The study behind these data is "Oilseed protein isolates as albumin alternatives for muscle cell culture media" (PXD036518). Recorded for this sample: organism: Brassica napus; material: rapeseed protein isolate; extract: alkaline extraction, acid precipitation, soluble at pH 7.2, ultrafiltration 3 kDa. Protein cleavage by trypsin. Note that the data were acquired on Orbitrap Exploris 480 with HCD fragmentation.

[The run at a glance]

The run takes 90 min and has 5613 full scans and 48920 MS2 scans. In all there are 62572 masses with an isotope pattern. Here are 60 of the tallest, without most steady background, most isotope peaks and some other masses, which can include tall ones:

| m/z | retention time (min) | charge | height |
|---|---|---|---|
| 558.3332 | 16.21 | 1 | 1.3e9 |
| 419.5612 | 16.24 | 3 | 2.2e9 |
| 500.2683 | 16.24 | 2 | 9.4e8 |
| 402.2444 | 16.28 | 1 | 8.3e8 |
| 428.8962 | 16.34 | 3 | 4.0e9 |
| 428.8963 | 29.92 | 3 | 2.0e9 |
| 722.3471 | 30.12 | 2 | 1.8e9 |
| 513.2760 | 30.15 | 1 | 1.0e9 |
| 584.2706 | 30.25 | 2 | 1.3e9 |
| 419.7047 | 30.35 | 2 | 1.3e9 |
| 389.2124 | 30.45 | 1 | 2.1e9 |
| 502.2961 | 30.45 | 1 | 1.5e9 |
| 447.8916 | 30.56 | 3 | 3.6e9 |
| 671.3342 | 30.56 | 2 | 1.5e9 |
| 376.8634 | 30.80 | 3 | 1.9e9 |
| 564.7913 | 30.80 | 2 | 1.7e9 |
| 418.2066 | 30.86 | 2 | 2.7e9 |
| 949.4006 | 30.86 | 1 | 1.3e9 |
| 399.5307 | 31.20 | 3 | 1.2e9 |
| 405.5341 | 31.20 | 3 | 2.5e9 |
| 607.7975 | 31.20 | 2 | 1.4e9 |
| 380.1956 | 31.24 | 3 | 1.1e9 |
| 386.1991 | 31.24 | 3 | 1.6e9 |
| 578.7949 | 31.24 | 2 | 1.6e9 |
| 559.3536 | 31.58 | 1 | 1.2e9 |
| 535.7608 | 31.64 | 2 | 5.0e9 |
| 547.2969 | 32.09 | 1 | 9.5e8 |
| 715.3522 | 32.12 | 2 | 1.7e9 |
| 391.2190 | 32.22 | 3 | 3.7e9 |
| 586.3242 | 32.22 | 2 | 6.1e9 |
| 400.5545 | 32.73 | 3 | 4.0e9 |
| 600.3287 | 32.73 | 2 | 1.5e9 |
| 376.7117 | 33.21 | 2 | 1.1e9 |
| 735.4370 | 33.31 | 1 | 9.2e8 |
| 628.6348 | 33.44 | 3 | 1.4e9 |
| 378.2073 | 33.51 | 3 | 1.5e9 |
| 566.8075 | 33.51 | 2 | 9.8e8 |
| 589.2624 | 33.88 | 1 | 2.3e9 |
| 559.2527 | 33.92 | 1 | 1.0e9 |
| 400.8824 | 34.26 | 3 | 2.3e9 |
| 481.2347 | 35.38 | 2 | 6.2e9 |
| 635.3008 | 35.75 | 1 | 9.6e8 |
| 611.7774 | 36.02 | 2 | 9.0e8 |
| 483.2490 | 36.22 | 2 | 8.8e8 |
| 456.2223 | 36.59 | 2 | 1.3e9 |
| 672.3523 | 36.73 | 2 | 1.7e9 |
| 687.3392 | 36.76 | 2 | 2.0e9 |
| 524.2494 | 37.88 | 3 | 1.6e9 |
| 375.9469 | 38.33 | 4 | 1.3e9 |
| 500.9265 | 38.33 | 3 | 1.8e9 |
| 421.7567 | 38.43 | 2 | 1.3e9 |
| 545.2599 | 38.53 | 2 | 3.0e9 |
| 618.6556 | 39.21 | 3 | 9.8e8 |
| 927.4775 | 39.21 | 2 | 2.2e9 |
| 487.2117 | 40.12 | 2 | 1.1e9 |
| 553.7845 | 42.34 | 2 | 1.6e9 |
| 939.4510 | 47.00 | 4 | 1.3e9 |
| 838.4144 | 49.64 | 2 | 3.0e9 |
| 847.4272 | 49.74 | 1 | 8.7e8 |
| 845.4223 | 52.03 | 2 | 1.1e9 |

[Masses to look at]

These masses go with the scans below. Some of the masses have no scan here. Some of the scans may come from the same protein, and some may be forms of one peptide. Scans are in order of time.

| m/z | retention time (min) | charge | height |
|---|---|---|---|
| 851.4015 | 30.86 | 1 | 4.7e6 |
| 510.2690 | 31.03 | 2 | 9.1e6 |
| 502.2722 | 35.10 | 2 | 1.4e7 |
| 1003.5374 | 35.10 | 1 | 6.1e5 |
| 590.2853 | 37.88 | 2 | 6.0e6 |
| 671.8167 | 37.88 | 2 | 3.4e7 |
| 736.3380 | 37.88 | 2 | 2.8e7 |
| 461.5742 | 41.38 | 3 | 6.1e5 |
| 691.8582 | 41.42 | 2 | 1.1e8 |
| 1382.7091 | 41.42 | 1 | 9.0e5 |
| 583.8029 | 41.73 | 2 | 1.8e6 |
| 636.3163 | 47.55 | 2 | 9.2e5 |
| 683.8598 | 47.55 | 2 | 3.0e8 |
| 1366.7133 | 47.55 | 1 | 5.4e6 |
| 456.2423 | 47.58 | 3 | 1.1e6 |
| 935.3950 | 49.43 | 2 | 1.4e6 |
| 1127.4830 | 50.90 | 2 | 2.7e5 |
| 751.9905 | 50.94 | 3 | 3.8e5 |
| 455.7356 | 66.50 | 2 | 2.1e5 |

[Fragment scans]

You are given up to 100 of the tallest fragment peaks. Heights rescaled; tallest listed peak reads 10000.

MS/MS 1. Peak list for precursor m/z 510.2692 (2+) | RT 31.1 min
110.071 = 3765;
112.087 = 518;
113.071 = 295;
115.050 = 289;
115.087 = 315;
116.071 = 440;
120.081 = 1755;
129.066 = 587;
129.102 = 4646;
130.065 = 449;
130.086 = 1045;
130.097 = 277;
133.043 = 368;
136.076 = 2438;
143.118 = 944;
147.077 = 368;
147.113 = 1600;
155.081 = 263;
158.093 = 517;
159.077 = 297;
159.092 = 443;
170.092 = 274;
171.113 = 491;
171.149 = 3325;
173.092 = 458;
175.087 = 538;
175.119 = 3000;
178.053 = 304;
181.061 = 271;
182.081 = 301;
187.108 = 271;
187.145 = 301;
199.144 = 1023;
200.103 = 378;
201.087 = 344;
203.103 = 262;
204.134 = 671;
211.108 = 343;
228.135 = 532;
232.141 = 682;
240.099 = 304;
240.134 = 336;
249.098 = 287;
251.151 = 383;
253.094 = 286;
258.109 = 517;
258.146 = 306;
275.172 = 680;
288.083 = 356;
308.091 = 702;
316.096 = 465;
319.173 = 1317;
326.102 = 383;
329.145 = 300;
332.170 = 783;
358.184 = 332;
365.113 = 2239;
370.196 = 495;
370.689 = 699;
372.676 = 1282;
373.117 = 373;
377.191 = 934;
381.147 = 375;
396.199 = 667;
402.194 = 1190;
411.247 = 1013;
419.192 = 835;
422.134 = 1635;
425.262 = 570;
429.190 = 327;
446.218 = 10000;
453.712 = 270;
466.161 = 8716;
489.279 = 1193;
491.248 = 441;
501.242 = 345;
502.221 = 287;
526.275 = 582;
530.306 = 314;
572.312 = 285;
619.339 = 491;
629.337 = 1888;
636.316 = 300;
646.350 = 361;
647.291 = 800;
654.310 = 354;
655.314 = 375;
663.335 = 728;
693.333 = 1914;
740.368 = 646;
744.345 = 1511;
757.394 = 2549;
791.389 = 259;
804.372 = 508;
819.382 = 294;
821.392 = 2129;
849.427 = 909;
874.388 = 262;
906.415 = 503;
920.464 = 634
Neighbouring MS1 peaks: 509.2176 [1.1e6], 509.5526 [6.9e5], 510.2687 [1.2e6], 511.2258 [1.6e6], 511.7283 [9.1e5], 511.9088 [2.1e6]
Putative IDs:
* VVQGM(+15.99)GISGR: confident
What each peak is:
- 112.087: immonium R-NH3
- 158.093: y1-NH3
- 171.149: a2
- 175.119: y1
- 199.144: b2
- 232.141: y2
- 319.173: y3
- 402.194: y8-H2O++
- 489.279: y5
- 572.312: y6-CH4SO
- 629.337: y7-CH4SO
- 636.316: y6
- 693.333: y7
- 757.394: y8-CH4SO
- 804.372: y8-NH3
- 821.392: y8
- 920.464: y9

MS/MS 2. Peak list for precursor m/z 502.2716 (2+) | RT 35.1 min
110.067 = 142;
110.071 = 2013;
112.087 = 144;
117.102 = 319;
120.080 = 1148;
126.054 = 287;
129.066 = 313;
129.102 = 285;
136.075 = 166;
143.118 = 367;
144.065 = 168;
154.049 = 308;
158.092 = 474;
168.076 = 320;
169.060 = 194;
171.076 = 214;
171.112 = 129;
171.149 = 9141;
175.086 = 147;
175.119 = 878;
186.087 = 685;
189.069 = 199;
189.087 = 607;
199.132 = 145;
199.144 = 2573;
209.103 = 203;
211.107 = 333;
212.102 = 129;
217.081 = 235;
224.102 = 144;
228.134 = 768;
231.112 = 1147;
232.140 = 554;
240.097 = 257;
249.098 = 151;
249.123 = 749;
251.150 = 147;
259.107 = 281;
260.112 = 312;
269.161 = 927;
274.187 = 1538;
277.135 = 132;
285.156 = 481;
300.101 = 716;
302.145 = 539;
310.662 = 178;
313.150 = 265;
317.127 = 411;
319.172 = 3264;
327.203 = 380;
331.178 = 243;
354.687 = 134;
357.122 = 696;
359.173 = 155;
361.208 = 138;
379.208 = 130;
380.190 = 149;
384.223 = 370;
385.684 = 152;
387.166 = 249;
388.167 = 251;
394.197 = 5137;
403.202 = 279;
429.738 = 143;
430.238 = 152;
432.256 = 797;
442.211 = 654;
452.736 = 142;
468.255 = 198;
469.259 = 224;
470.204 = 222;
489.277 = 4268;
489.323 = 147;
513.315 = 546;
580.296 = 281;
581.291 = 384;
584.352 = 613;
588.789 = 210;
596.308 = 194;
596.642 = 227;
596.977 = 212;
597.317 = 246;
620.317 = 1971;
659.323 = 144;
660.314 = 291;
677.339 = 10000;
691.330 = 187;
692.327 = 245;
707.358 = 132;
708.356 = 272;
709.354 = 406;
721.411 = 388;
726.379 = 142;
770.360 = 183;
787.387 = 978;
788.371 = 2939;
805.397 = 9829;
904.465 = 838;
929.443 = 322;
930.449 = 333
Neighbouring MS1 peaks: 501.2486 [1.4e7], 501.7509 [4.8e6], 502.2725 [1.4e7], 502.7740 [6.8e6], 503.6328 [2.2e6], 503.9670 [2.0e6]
Against scan 1, this peptide measures about 16.00 Da lighter. Shared peaks include that scan's b2, y1, y2, y3 and y5. Moved by the same mass: that scan's y6 to 620.317, y7 to 677.339, y8 to 805.397, y9 to 904.465.
Putative IDs:
* VVQGMGISGR: confident
What each peak is:
- 112.087: immonium R-NH3
- 143.118: int. GI-CO
- 158.092: y1-NH3
- 171.112: int. GI
- 171.149: a2
- 175.119: y1
- 186.087: int. QG
- 189.069: int. GM
- 199.144: b2
- 228.134: int. VQ
- 232.140: y2
- 285.156: int. VQG
- 302.145: y3-NH3
- 310.662: y6++
- 317.127: int. QGM
- 319.172: y3
- 327.203: b3
- 359.173: int. GMGI
- 384.223: b4
- 394.197: y8-H2O++
- 403.202: y8++
- 432.256: y4
- 452.736: y9++
- 489.277: y5
- 620.317: y6
- 659.323: y7-H2O
- 660.314: y7-NH3
- 677.339: y7
- 787.387: y8-H2O
- 788.371: y8-NH3
- 805.397: y8
- 904.465: y9

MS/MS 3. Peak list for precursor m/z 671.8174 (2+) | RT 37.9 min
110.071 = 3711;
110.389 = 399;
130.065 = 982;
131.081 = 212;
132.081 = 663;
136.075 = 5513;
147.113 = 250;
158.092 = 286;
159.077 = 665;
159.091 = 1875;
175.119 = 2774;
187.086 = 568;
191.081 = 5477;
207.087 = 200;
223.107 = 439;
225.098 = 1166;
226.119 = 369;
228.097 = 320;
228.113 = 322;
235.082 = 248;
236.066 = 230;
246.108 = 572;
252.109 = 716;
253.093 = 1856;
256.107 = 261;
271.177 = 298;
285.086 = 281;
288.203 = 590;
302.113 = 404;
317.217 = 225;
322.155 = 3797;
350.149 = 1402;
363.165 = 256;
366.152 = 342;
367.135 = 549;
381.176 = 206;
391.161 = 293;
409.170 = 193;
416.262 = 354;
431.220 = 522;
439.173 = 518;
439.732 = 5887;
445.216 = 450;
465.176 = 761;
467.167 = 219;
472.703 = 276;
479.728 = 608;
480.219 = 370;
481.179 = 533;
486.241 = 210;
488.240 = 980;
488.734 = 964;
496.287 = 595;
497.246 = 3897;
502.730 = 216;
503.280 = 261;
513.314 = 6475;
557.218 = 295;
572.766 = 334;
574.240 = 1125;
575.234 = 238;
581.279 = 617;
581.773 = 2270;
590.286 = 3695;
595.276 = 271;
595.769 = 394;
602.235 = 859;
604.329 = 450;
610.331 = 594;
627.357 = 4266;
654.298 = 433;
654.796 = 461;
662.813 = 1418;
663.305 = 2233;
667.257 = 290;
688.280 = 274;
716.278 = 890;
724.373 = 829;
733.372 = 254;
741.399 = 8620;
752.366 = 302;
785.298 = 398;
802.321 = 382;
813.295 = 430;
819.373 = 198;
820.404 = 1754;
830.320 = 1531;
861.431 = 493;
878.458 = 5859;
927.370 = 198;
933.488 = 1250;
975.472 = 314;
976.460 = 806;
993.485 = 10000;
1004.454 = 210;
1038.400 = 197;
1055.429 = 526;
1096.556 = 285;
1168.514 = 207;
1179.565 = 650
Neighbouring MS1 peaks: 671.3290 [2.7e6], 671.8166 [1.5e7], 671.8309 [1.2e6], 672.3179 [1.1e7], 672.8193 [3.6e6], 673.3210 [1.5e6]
Putative IDs:
* YWDHNNPQIR: confident
What each peak is:
- 110.071: immonium H
- 136.075: immonium Y
- 158.092: y1-NH3
- 159.091: immonium W
- 175.119: y1
- 225.098: int. DH-CO
- 226.119: int. PQ
- 252.109: int. HN
- 253.093: int. DH
- 271.177: y2-NH3
- 288.203: y2
- 302.113: int. WD
- 322.155: a2
- 350.149: b2
- 366.152: int. HNN
- 367.135: int. DHN
- 416.262: y3
- 431.220: y7-NH3++
- 439.173: int. WDH
- 439.732: y7++
- 465.176: b3
- 481.179: int. DHNN
- 488.240: y8-H2O++
- 488.734: y8-NH3++
- 496.287: y4-NH3
- 497.246: y8++
- 513.314: y4
- 574.240: a4
- 581.279: y9-H2O++
- 581.773: y9-NH3++
- 590.286: y9++
- 602.235: b4
- 610.331: y5-NH3
- 627.357: y5
- 662.813: p-H2O++
- 663.305: p-NH3++
- 688.280: a5
- 716.278: b5
- 724.373: y6-NH3
- 741.399: y6
- 802.321: a6
- 813.295: b6-NH3
- 830.320: b6
- 861.431: y7-NH3
- 878.458: y7
- 927.370: b7
- 975.472: y8-H2O
- 976.460: y8-NH3
- 993.485: y8
- 1038.400: b8-NH3
- 1055.429: b8
- 1168.514: b9
- 1179.565: y9

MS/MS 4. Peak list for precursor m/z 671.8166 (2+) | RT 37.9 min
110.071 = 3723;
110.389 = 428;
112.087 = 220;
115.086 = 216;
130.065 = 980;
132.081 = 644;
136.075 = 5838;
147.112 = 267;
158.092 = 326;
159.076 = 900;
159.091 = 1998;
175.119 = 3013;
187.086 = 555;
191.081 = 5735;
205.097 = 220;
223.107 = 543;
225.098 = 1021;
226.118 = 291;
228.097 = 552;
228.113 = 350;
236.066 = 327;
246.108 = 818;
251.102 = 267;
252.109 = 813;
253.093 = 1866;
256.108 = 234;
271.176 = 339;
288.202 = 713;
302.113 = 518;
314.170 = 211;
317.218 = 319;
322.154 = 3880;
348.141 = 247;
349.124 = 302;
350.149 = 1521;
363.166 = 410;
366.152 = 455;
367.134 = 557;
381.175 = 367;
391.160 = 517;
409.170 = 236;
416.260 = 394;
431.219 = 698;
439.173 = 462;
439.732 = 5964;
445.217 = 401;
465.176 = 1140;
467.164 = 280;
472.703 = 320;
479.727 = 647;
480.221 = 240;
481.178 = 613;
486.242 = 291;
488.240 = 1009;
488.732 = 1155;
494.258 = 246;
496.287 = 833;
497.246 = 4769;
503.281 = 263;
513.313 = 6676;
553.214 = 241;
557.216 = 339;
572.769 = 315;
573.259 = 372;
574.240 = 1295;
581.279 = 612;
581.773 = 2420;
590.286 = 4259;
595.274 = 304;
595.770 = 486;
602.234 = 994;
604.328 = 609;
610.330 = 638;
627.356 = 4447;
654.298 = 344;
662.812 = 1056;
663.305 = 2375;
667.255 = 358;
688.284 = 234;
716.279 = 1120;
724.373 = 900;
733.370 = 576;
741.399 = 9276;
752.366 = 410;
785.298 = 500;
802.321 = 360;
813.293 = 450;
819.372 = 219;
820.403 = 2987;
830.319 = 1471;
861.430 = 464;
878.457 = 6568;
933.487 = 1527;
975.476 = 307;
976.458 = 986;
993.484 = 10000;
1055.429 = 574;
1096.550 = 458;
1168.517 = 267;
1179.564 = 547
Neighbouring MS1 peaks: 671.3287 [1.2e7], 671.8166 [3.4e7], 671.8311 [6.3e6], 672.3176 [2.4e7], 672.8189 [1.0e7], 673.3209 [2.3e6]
The same precursor as scan 3 and at about the same time. Shared peaks include that scan's y5, y6, y7, y7++, y8, y8++, y9 and y9++.
Putative IDs:
* YWDHNNPQIR: confident
What each peak is:
- 110.071: immonium H
- 112.087: immonium R-NH3
- 136.075: immonium Y
- 158.092: y1-NH3
- 159.091: immonium W
- 175.119: y1
- 225.098: int. DH-CO
- 226.118: int. PQ
- 252.109: int. HN
- 253.093: int. DH
- 271.176: y2-NH3
- 288.202: y2
- 302.113: int. WD
- 322.154: a2
- 350.149: b2
- 366.152: int. HNN
- 367.134: int. DHN
- 416.260: y3
- 431.219: y7-NH3++
- 439.173: int. WDH
- 439.732: y7++
- 465.176: b3
- 481.178: int. DHNN
- 488.240: y8-H2O++
- 488.732: y8-NH3++
- 496.287: y4-NH3
- 497.246: y8++
- 513.313: y4
- 553.214: int. WDHN
- 574.240: a4
- 581.279: y9-H2O++
- 581.773: y9-NH3++
- 590.286: y9++
- 602.234: b4
- 610.330: y5-NH3
- 627.356: y5
- 662.812: p-H2O++
- 663.305: p-NH3++
- 688.284: a5
- 716.279: b5
- 724.373: y6-NH3
- 741.399: y6
- 802.321: a6
- 813.293: b6-NH3
- 830.319: b6
- 861.430: y7-NH3
- 878.457: y7
- 975.476: y8-H2O
- 976.458: y8-NH3
- 993.484: y8
- 1055.429: b8
- 1168.517: b9
- 1179.564: y9

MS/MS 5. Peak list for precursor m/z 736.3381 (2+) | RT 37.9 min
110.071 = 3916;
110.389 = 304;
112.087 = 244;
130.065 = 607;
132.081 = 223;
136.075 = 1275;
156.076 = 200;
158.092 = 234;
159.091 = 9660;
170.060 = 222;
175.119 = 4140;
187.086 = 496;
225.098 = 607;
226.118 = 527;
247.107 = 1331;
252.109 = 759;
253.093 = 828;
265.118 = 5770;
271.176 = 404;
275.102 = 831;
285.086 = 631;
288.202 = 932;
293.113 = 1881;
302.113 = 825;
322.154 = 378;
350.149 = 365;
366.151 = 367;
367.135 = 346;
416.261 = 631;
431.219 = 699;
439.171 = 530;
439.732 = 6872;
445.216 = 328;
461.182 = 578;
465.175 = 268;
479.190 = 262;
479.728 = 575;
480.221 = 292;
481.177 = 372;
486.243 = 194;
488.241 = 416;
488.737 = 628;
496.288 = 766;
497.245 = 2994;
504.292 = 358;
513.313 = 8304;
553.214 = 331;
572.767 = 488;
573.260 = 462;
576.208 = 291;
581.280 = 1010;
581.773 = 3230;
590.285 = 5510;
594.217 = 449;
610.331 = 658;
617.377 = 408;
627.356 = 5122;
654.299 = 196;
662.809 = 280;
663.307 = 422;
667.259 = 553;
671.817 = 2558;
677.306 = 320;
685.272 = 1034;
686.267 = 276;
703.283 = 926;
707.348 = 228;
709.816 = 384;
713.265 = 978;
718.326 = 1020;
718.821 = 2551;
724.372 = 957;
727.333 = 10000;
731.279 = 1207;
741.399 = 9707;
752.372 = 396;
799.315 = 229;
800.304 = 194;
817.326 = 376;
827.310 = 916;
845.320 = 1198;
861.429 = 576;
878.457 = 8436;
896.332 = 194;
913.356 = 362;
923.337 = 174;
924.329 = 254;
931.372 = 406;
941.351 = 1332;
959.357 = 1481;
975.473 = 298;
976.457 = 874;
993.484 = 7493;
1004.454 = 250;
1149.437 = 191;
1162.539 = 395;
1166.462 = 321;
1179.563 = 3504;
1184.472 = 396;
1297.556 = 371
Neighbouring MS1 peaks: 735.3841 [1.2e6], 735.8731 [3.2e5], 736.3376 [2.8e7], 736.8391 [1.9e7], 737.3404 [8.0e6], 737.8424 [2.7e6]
Relative to scan 3, the neutral mass is about 129.04 Da heavier. The two peak together, so the shorter may have broken off the longer in the ion source. Recurring here: that scan's y5, y6, y7, y7++, y8, y8++, y9 and y9++. Moved by the same mass: that scan's b2 to 479.190 (b3 here), b3 to 594.217 (b4 here), b4 to 731.279 (b5 here), b5 to 845.320 (b6 here), b6 to 959.357 (b7 here).
Putative IDs:
* EYWDHNNPQIR: confident
What each peak is:
- 110.071: immonium H
- 112.087: immonium R-NH3
- 136.075: immonium Y
- 158.092: y1-NH3
- 159.091: immonium W
- 175.119: y1
- 225.098: int. DH-CO
- 226.118: int. PQ
- 252.109: int. HN
- 253.093: int. DH
- 265.118: a2
- 271.176: y2-NH3
- 275.102: b2-H2O
- 288.202: y2
- 293.113: b2
- 302.113: int. WD
- 322.154: int. YW-CO
- 350.149: int. YW
- 366.151: int. HNN
- 367.135: int. DHN
- 416.261: y3
- 431.219: y7-NH3++
- 439.171: int. WDH
- 439.732: y7++
- 461.182: b3-H2O
- 465.175: int. YWD
- 479.190: b3
- 481.177: int. DHNN
- 488.241: y8-H2O++
- 488.737: y8-NH3++
- 496.288: y4-NH3
- 497.245: y8++
- 513.313: y4
- 553.214: int. WDHN
- 576.208: b4-H2O
- 581.280: y9-H2O++
- 581.773: y9-NH3++
- 590.285: y9++
- 594.217: b4
- 610.331: y5-NH3
- 627.356: y5
- 662.809: y10-H2O++
- 663.307: y10-NH3++
- 671.817: y10++
- 703.283: a5
- 713.265: b5-H2O
- 724.372: y6-NH3
- 727.333: p-H2O++
- 731.279: b5
- 741.399: y6
- 817.326: a6
- 827.310: b6-H2O
- 845.320: b6
- 861.429: y7-NH3
- 878.457: y7
- 931.372: a7
- 941.351: b7-H2O
- 959.357: b7
- 975.473: y8-H2O
- 976.457: y8-NH3
- 993.484: y8
- 1162.539: y9-NH3
- 1166.462: b9-H2O
- 1179.563: y9
- 1184.472: b9
- 1297.556: b10

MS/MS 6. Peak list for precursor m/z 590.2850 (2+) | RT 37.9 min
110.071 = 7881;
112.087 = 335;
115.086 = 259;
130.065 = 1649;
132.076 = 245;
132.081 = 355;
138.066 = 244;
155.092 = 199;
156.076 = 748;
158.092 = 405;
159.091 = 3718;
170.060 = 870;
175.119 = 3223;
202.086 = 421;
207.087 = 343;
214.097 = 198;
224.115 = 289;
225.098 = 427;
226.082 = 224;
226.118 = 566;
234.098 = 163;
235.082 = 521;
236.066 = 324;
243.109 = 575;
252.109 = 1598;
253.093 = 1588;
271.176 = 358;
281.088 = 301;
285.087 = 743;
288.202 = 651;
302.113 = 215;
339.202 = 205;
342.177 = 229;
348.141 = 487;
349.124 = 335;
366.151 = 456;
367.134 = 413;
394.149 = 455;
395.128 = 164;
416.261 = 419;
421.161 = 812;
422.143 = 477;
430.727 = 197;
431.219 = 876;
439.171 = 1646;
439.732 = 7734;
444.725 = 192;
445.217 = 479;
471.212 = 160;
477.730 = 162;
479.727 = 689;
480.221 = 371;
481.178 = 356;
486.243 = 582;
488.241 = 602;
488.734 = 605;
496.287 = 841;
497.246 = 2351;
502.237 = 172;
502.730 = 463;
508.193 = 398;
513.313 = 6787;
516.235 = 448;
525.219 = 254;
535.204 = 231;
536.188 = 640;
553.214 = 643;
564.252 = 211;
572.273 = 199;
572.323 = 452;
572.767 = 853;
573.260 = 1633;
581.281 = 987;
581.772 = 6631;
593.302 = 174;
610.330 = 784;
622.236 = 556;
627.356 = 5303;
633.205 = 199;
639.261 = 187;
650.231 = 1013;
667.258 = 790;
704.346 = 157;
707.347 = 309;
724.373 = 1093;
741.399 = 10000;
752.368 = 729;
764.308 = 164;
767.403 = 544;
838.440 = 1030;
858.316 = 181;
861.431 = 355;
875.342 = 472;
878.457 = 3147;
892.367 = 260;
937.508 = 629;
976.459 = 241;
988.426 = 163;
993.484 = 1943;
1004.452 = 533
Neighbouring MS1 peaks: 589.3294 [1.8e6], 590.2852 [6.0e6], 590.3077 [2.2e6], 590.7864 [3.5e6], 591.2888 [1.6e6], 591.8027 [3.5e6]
Relative to scan 4, the neutral mass is about 163.06 Da lighter. The two peak together, so the shorter may have broken off the longer in the ion source. Shared peaks include that scan's y3, y4, y5, y6, y7, y7++, y8 and y8++. Moved by the same mass: that scan's b3 to 302.113 (b2 here), b4 to 439.171 (b3 here), b5 to 553.214 (b4 here), b6 to 667.258 (b5 here), b8 to 892.367 (b7 here).
Putative IDs:
* WDHNNPQIR: confident
What each peak is:
- 110.071: immonium H
- 112.087: immonium R-NH3
- 158.092: y1-NH3
- 159.091: immonium W
- 175.119: y1
- 224.115: int. HN-CO
- 225.098: int. DH-CO
- 226.118: int. PQ
- 252.109: int. HN
- 253.093: int. DH
- 271.176: y2-NH3
- 288.202: y2
- 302.113: b2
- 339.202: int. PQI
- 366.151: int. HNN
- 367.134: int. DHN
- 416.261: y3
- 421.161: b3-H2O
- 431.219: y7-NH3++
- 439.171: b3
- 439.732: y7++
- 481.178: int. DHNN
- 488.241: y8-H2O++
- 488.734: y8-NH3++
- 496.287: y4-NH3
- 497.246: y8++
- 513.313: y4
- 525.219: a4
- 535.204: b4-H2O
- 536.188: b4-NH3
- 553.214: b4
- 581.281: p-H2O++
- 581.772: p-NH3++
- 610.330: y5-NH3
- 627.356: y5
- 639.261: a5
- 650.231: b5-NH3
- 667.258: b5
- 724.373: y6-NH3
- 741.399: y6
- 764.308: b6
- 861.431: y7-NH3
- 875.342: b7-NH3
- 878.457: y7
- 892.367: b7
- 976.459: y8-NH3
- 988.426: b8-NH3
- 993.484: y8

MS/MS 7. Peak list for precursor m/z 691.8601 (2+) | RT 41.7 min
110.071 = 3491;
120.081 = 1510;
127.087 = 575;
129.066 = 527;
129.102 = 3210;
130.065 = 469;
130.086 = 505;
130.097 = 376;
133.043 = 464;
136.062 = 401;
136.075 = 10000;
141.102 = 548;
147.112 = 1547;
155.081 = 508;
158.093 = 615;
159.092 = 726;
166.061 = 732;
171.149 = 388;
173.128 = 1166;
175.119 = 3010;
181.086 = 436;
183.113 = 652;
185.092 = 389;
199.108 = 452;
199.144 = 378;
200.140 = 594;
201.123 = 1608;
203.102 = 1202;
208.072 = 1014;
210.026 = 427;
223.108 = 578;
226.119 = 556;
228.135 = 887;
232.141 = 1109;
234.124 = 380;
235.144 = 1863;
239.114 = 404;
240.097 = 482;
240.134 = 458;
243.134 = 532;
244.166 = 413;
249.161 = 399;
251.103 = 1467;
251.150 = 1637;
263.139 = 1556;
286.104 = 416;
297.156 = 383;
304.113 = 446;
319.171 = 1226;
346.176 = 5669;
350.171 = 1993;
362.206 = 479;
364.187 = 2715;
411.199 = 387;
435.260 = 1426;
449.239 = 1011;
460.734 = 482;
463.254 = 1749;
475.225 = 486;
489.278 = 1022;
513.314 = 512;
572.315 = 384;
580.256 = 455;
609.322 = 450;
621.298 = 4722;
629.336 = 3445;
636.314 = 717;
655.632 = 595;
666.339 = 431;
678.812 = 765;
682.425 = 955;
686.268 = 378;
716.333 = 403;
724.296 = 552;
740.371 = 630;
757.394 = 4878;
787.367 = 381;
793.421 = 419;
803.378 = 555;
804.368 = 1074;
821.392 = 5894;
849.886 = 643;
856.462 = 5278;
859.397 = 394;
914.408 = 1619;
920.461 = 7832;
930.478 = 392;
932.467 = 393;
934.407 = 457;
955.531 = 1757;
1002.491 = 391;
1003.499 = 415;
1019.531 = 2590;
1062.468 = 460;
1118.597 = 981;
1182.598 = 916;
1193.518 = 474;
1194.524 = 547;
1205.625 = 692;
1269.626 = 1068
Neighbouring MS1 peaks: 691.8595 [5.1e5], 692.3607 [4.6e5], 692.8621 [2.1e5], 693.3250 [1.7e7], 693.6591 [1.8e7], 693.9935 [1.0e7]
Against scan 1, the neutral mass is about 363.18 Da heavier. Recurring here: scan 1's y1, y2, y3, y5, y6, y8 and y9.
Putative IDs:
* ISYVVQGM(+15.99)GISGR: confident
What each peak is:
- 136.075: immonium Y
- 158.093: y1-NH3
- 171.149: int. VV-CO
- 173.128: a2
- 175.119: y1
- 183.113: b2-H2O
- 199.144: int. VV
- 200.140: int. VQ-CO
- 201.123: b2
- 223.108: int. SY-CO
- 228.135: int. VQ
- 232.141: y2
- 235.144: int. YV-CO
- 251.103: int. SY
- 263.139: int. YV
- 319.171: y3
- 346.176: b3-H2O
- 350.171: int. SYV
- 362.206: int. YVV
- 364.187: b3
- 411.199: y8++
- 435.260: a4
- 449.239: int. SYVV
- 460.734: y9++
- 463.254: b4
- 489.278: y5
- 572.315: y6-CH4SO
- 629.336: y7-CH4SO
- 636.314: y6
- 757.394: y8-CH4SO
- 803.378: y8-H2O
- 804.368: y8-NH3
- 821.392: y8
- 856.462: y9-CH4SO
- 920.461: y9
- 955.531: y10-CH4SO
- 1019.531: y10
- 1118.597: y11-CH4SO
- 1182.598: y11
- 1205.625: y12-CH4SO
- 1269.626: y12

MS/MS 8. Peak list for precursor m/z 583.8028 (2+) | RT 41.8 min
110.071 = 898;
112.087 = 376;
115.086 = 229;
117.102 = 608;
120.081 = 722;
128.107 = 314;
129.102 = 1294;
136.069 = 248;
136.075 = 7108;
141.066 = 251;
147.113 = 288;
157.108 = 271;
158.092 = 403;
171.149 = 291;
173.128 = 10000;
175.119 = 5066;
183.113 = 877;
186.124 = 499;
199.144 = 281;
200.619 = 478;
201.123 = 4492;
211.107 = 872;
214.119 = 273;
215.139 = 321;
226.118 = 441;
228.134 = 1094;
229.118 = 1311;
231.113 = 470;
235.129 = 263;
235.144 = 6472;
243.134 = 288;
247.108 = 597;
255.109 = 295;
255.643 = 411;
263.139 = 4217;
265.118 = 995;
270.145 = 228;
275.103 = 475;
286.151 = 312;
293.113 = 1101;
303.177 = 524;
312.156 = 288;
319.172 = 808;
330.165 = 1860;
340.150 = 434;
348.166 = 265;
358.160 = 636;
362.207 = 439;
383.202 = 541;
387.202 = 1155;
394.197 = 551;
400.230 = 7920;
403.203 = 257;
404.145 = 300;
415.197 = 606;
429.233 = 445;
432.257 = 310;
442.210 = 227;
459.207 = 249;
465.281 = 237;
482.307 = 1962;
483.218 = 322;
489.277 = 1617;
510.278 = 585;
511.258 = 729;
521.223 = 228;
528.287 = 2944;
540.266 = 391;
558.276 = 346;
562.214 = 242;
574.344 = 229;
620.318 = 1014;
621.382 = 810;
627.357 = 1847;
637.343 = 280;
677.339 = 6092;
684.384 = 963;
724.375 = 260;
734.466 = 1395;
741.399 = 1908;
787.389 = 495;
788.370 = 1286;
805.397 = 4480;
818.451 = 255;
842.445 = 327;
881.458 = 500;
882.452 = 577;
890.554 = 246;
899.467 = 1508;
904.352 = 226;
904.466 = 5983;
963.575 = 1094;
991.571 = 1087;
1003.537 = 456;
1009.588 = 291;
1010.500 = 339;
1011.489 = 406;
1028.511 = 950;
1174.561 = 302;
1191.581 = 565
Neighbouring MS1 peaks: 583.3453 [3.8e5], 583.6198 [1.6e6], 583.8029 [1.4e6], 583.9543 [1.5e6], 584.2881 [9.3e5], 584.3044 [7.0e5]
Compared with scan 2, the neutral mass is about 163.06 Da heavier. The peaks in common include that scan's y3, y4, y5, y6, y7, y8, y8++ and y9. Moved by the same mass: scan 2's b2 to 362.207 (b3 here).
Putative IDs:
* YVVQGMGISGR: confident
What each peak is:
- 112.087: immonium R-NH3
- 136.075: immonium Y
- 157.108: y1-H2O
- 158.092: y1-NH3
- 171.149: int. VV-CO
- 173.128: int. IS-CO
- 175.119: y1
- 183.113: int. IS-H2O
- 199.144: int. VV
- 201.123: int. IS
- 228.134: int. VQ
- 235.144: a2
- 263.139: b2
- 319.172: y3
- 330.165: y7-H2O++
- 362.207: b3
- 394.197: y8-H2O++
- 403.203: y8++
- 432.257: y4
- 489.277: y5
- 620.318: y6
- 677.339: y7
- 787.389: y8-H2O
- 788.370: y8-NH3
- 805.397: y8
- 904.466: y9
- 1003.537: y10

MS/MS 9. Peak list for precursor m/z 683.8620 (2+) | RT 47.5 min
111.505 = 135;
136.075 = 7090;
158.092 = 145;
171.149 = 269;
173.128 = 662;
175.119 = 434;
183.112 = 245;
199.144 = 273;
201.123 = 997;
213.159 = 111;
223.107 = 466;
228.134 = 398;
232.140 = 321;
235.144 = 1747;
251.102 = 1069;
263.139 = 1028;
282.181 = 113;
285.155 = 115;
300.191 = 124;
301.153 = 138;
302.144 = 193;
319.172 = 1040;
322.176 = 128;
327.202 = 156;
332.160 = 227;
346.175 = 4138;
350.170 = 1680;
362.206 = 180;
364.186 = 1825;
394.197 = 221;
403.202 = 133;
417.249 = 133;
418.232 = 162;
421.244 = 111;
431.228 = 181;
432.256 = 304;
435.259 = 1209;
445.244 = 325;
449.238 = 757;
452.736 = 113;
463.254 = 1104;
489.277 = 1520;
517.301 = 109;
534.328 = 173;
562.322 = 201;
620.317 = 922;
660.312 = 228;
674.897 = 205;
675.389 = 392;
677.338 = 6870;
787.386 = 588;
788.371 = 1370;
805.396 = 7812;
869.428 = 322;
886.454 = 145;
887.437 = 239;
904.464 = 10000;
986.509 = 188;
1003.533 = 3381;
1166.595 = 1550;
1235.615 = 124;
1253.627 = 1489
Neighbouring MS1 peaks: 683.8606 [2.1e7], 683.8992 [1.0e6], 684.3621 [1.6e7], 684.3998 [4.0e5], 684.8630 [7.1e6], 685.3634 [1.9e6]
Relative to scan 7, this peptide measures about 16.00 Da lighter. Recurring here: scan 7's b2, b3, b4, y1, y2, y3 and y5. Moved by the same mass, divided by the ion's charge: scan 7's y6 to 620.317, y8 to 805.396, y8++ to 403.202, y9 to 904.464, y9++ to 452.736.
Putative IDs:
* ISYVVQGMGISGR: confident
What each peak is:
- 136.075: immonium Y
- 158.092: y1-NH3
- 171.149: int. VV-CO
- 173.128: a2
- 175.119: y1
- 183.112: b2-H2O
- 199.144: int. VV
- 201.123: b2
- 223.107: int. SY-CO
- 228.134: int. VQ
- 232.140: y2
- 235.144: int. YV-CO
- 251.102: int. SY
- 263.139: int. YV
- 285.155: int. VQG
- 302.144: y3-NH3
- 319.172: y3
- 327.202: int. VVQ
- 332.160: int. SYV-H2O
- 346.175: b3-H2O
- 350.170: int. SYV
- 362.206: int. YVV
- 364.186: b3
- 394.197: y8-H2O++
- 403.202: y8++
- 432.256: y4
- 435.259: a4
- 445.244: b4-H2O
- 449.238: int. SYVV
- 452.736: y9++
- 463.254: b4
- 489.277: y5
- 534.328: a5
- 562.322: b5
- 620.317: y6
- 660.312: y7-NH3
- 677.338: y7
- 787.386: y8-H2O
- 788.371: y8-NH3
- 805.396: y8
- 886.454: y9-H2O
- 887.437: y9-NH3
- 904.464: y9
- 986.509: y10-NH3
- 1003.533: y10
- 1166.595: y11
- 1235.615: y12-H2O
- 1253.627: y12

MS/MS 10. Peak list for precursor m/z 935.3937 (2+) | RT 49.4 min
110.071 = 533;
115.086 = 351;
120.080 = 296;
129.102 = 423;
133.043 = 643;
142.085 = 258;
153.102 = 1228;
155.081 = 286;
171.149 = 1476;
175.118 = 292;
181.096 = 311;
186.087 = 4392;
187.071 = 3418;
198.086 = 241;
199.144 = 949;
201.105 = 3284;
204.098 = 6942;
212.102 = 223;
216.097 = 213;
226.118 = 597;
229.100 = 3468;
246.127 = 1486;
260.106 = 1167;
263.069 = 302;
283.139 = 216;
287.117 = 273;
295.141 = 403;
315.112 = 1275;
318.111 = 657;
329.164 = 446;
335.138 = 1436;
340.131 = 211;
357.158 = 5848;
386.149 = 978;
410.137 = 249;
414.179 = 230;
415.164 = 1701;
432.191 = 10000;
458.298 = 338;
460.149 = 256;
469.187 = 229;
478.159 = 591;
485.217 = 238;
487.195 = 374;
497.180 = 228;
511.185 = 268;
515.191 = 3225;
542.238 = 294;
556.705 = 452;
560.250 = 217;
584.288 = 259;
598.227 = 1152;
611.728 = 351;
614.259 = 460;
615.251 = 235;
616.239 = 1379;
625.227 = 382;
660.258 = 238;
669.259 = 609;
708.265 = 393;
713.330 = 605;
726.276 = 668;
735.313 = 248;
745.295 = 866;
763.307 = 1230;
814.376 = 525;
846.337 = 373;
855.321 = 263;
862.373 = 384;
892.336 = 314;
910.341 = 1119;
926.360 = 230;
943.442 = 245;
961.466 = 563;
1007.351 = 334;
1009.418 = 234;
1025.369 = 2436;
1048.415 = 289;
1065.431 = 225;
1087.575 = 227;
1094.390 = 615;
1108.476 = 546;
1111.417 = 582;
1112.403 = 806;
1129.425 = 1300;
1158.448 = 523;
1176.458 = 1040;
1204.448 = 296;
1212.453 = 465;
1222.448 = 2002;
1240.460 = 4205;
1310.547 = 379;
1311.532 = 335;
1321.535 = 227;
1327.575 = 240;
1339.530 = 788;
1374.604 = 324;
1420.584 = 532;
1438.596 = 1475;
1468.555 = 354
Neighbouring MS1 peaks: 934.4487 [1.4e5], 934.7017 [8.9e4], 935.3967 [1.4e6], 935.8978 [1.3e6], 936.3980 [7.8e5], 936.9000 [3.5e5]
Putative IDs:
* VVPGC(+57.02)AETFM(+15.99)DSQPMQG: confident
What each peak is:
- 120.080: immonium F
- 133.043: immonium C(cam)
- 171.149: a2
- 186.087: y2-H2O
- 187.071: y2-NH3
- 199.144: b2
- 204.098: y2
- 315.112: int. PGC(+57.02)
- 318.111: y3-NH3
- 335.138: y3
- 357.158: int. QPM
- 386.149: int. PGC(+57.02)A
- 410.137: int. FM(+15.99)D
- 414.179: y4-H2O
- 415.164: y4-NH3
- 432.191: y4
- 478.159: int. M(+15.99)DSQ
- 485.217: int. QPMQ
- 511.185: int. TFM(+15.99)D
- 515.191: int. PGC(+57.02)AE
- 560.250: y5
- 584.288: b6
- 616.239: int. PGC(+57.02)AET
- 713.330: b7
- 814.376: b8
- 943.442: b9-H2O
- 1108.476: b10
- 1310.547: b12
- 1339.530: y12-H2O
- 1374.604: b13-CH4SO
- 1420.584: b13-H2O
- 1438.596: b13

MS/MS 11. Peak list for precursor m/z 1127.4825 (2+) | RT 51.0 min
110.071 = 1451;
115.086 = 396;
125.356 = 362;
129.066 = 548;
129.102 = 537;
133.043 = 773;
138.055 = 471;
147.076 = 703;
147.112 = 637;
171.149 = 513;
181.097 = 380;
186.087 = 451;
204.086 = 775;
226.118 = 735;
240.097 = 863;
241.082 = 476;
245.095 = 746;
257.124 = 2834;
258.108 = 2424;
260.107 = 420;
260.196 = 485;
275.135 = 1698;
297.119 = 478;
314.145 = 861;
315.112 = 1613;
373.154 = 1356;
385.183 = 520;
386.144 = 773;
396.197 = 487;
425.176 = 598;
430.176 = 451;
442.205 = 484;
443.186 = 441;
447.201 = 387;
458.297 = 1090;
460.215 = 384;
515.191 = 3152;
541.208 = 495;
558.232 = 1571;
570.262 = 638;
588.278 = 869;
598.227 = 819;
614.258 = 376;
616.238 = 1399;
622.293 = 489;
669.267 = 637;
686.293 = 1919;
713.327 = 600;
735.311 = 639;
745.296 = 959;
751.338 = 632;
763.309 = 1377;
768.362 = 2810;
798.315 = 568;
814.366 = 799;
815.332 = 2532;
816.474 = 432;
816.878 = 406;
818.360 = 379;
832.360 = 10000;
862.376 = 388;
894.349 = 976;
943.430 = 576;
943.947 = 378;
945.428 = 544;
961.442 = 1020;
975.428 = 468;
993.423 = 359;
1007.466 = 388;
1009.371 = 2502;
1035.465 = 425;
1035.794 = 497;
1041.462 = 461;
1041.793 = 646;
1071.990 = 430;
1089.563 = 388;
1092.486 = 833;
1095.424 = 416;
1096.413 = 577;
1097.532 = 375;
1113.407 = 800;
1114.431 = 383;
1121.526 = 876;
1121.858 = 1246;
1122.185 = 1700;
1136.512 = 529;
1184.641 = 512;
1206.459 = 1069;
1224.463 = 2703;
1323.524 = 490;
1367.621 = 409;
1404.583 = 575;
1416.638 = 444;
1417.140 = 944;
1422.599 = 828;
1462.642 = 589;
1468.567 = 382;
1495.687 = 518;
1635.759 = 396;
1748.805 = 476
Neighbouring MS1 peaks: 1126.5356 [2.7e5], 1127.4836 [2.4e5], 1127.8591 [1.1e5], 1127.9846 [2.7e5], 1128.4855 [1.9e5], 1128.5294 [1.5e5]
Relative to scan 10, this peptide measures about 384.18 Da heavier. Shared peaks include that scan's b7 and b8. Shifted by that mass: scan 10's y2 to 588.278 (y5 here).
Putative IDs:
* VVPGC(+57.02)AETFMDSQPM(+15.99)QGQQQ: probable
What each peak is:
- 129.066: y1-H2O
- 133.043: immonium C(cam)
- 147.076: y1
- 171.149: a2
- 257.124: y2-H2O
- 258.108: y2-NH3
- 275.135: y2
- 314.145: int. QGQ
- 315.112: int. PGC(+57.02)
- 373.154: int. QPM(+15.99)
- 385.183: y3-H2O
- 430.176: int. PM(+15.99)QG
- 442.205: y4-H2O
- 443.186: y4-NH3
- 460.215: y4
- 515.191: int. PGC(+57.02)AE
- 558.232: int. PM(+15.99)QGQ
- 588.278: y5
- 616.238: int. PGC(+57.02)AET
- 686.293: int. PM(+15.99)QGQQ
- 713.327: b7
- 735.311: y6
- 768.362: y7-CH4SO
- 814.366: b8
- 815.332: y7-NH3
- 832.360: y7
- 943.430: b9-H2O
- 961.442: b9
- 1092.486: b10
- 1404.583: b13-H2O
- 1422.599: b13

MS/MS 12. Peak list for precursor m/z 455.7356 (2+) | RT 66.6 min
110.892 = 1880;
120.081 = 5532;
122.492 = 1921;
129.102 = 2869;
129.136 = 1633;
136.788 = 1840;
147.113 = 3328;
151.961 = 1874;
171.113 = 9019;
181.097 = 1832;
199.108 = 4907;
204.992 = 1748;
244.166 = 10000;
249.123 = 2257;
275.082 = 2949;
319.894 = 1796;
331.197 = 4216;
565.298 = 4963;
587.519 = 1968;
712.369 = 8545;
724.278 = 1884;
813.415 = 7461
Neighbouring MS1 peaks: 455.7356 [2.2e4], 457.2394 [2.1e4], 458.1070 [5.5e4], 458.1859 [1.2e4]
Putative IDs:
* PTFFSSPK: confident
What each peak is:
- 120.081: immonium F
- 129.102: y1-H2O
- 147.113: y1
- 171.113: a2
- 181.097: b2-H2O
- 199.108: b2
- 244.166: y2
- 249.123: int. TF
- 331.197: y3
- 565.298: y5
- 712.369: y6
- 813.415: y7

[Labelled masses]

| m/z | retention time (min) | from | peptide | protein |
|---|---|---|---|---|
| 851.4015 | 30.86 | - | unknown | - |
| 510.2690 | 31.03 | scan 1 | VVQGM(+15.99)GISGR | CRU1 |
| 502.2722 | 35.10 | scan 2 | VVQGMGISGR | CRU1 |
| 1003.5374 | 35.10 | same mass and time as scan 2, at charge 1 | VVQGMGISGR | CRU1 |
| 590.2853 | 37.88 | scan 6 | WDHNNPQIR | CRU1 |
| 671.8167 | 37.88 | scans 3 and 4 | YWDHNNPQIR | CRU1 |
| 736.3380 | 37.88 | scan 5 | EYWDHNNPQIR | CRU1 |
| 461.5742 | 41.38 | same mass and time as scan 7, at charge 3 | ISYVVQGM(+15.99)GISGR | CRU1 |
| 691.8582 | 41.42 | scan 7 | ISYVVQGM(+15.99)GISGR | CRU1 |
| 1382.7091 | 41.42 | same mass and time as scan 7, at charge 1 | ISYVVQGM(+15.99)GISGR | CRU1 |
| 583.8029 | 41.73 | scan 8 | YVVQGMGISGR | CRU1 |
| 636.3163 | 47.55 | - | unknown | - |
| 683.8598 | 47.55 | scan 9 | ISYVVQGMGISGR | CRU1 |
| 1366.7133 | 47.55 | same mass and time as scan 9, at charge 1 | ISYVVQGMGISGR | CRU1 |
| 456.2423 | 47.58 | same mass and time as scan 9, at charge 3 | ISYVVQGMGISGR | CRU1 |
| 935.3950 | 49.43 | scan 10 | VVPGC(+57.02)AETFM(+15.99)DSQPMQG | CRU1 |
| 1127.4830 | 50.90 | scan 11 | VVPGC(+57.02)AETFMDSQPM(+15.99)QGQQQ | CRU1 |
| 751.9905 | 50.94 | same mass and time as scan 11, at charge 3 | VVPGC(+57.02)AETFMDSQPM(+15.99)QGQQQ | CRU1 |
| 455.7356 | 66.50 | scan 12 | PTFFSSPK | CRU1 |

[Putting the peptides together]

- Scans 1, 2, 3, 4, 5, 6, 7, 8, 9, 10, 11 and 12: 9 peptides of Cruciferin CRU1 (CRU1, P33525). These scans cover residues 59-69 and 88-128 of its 509 residues.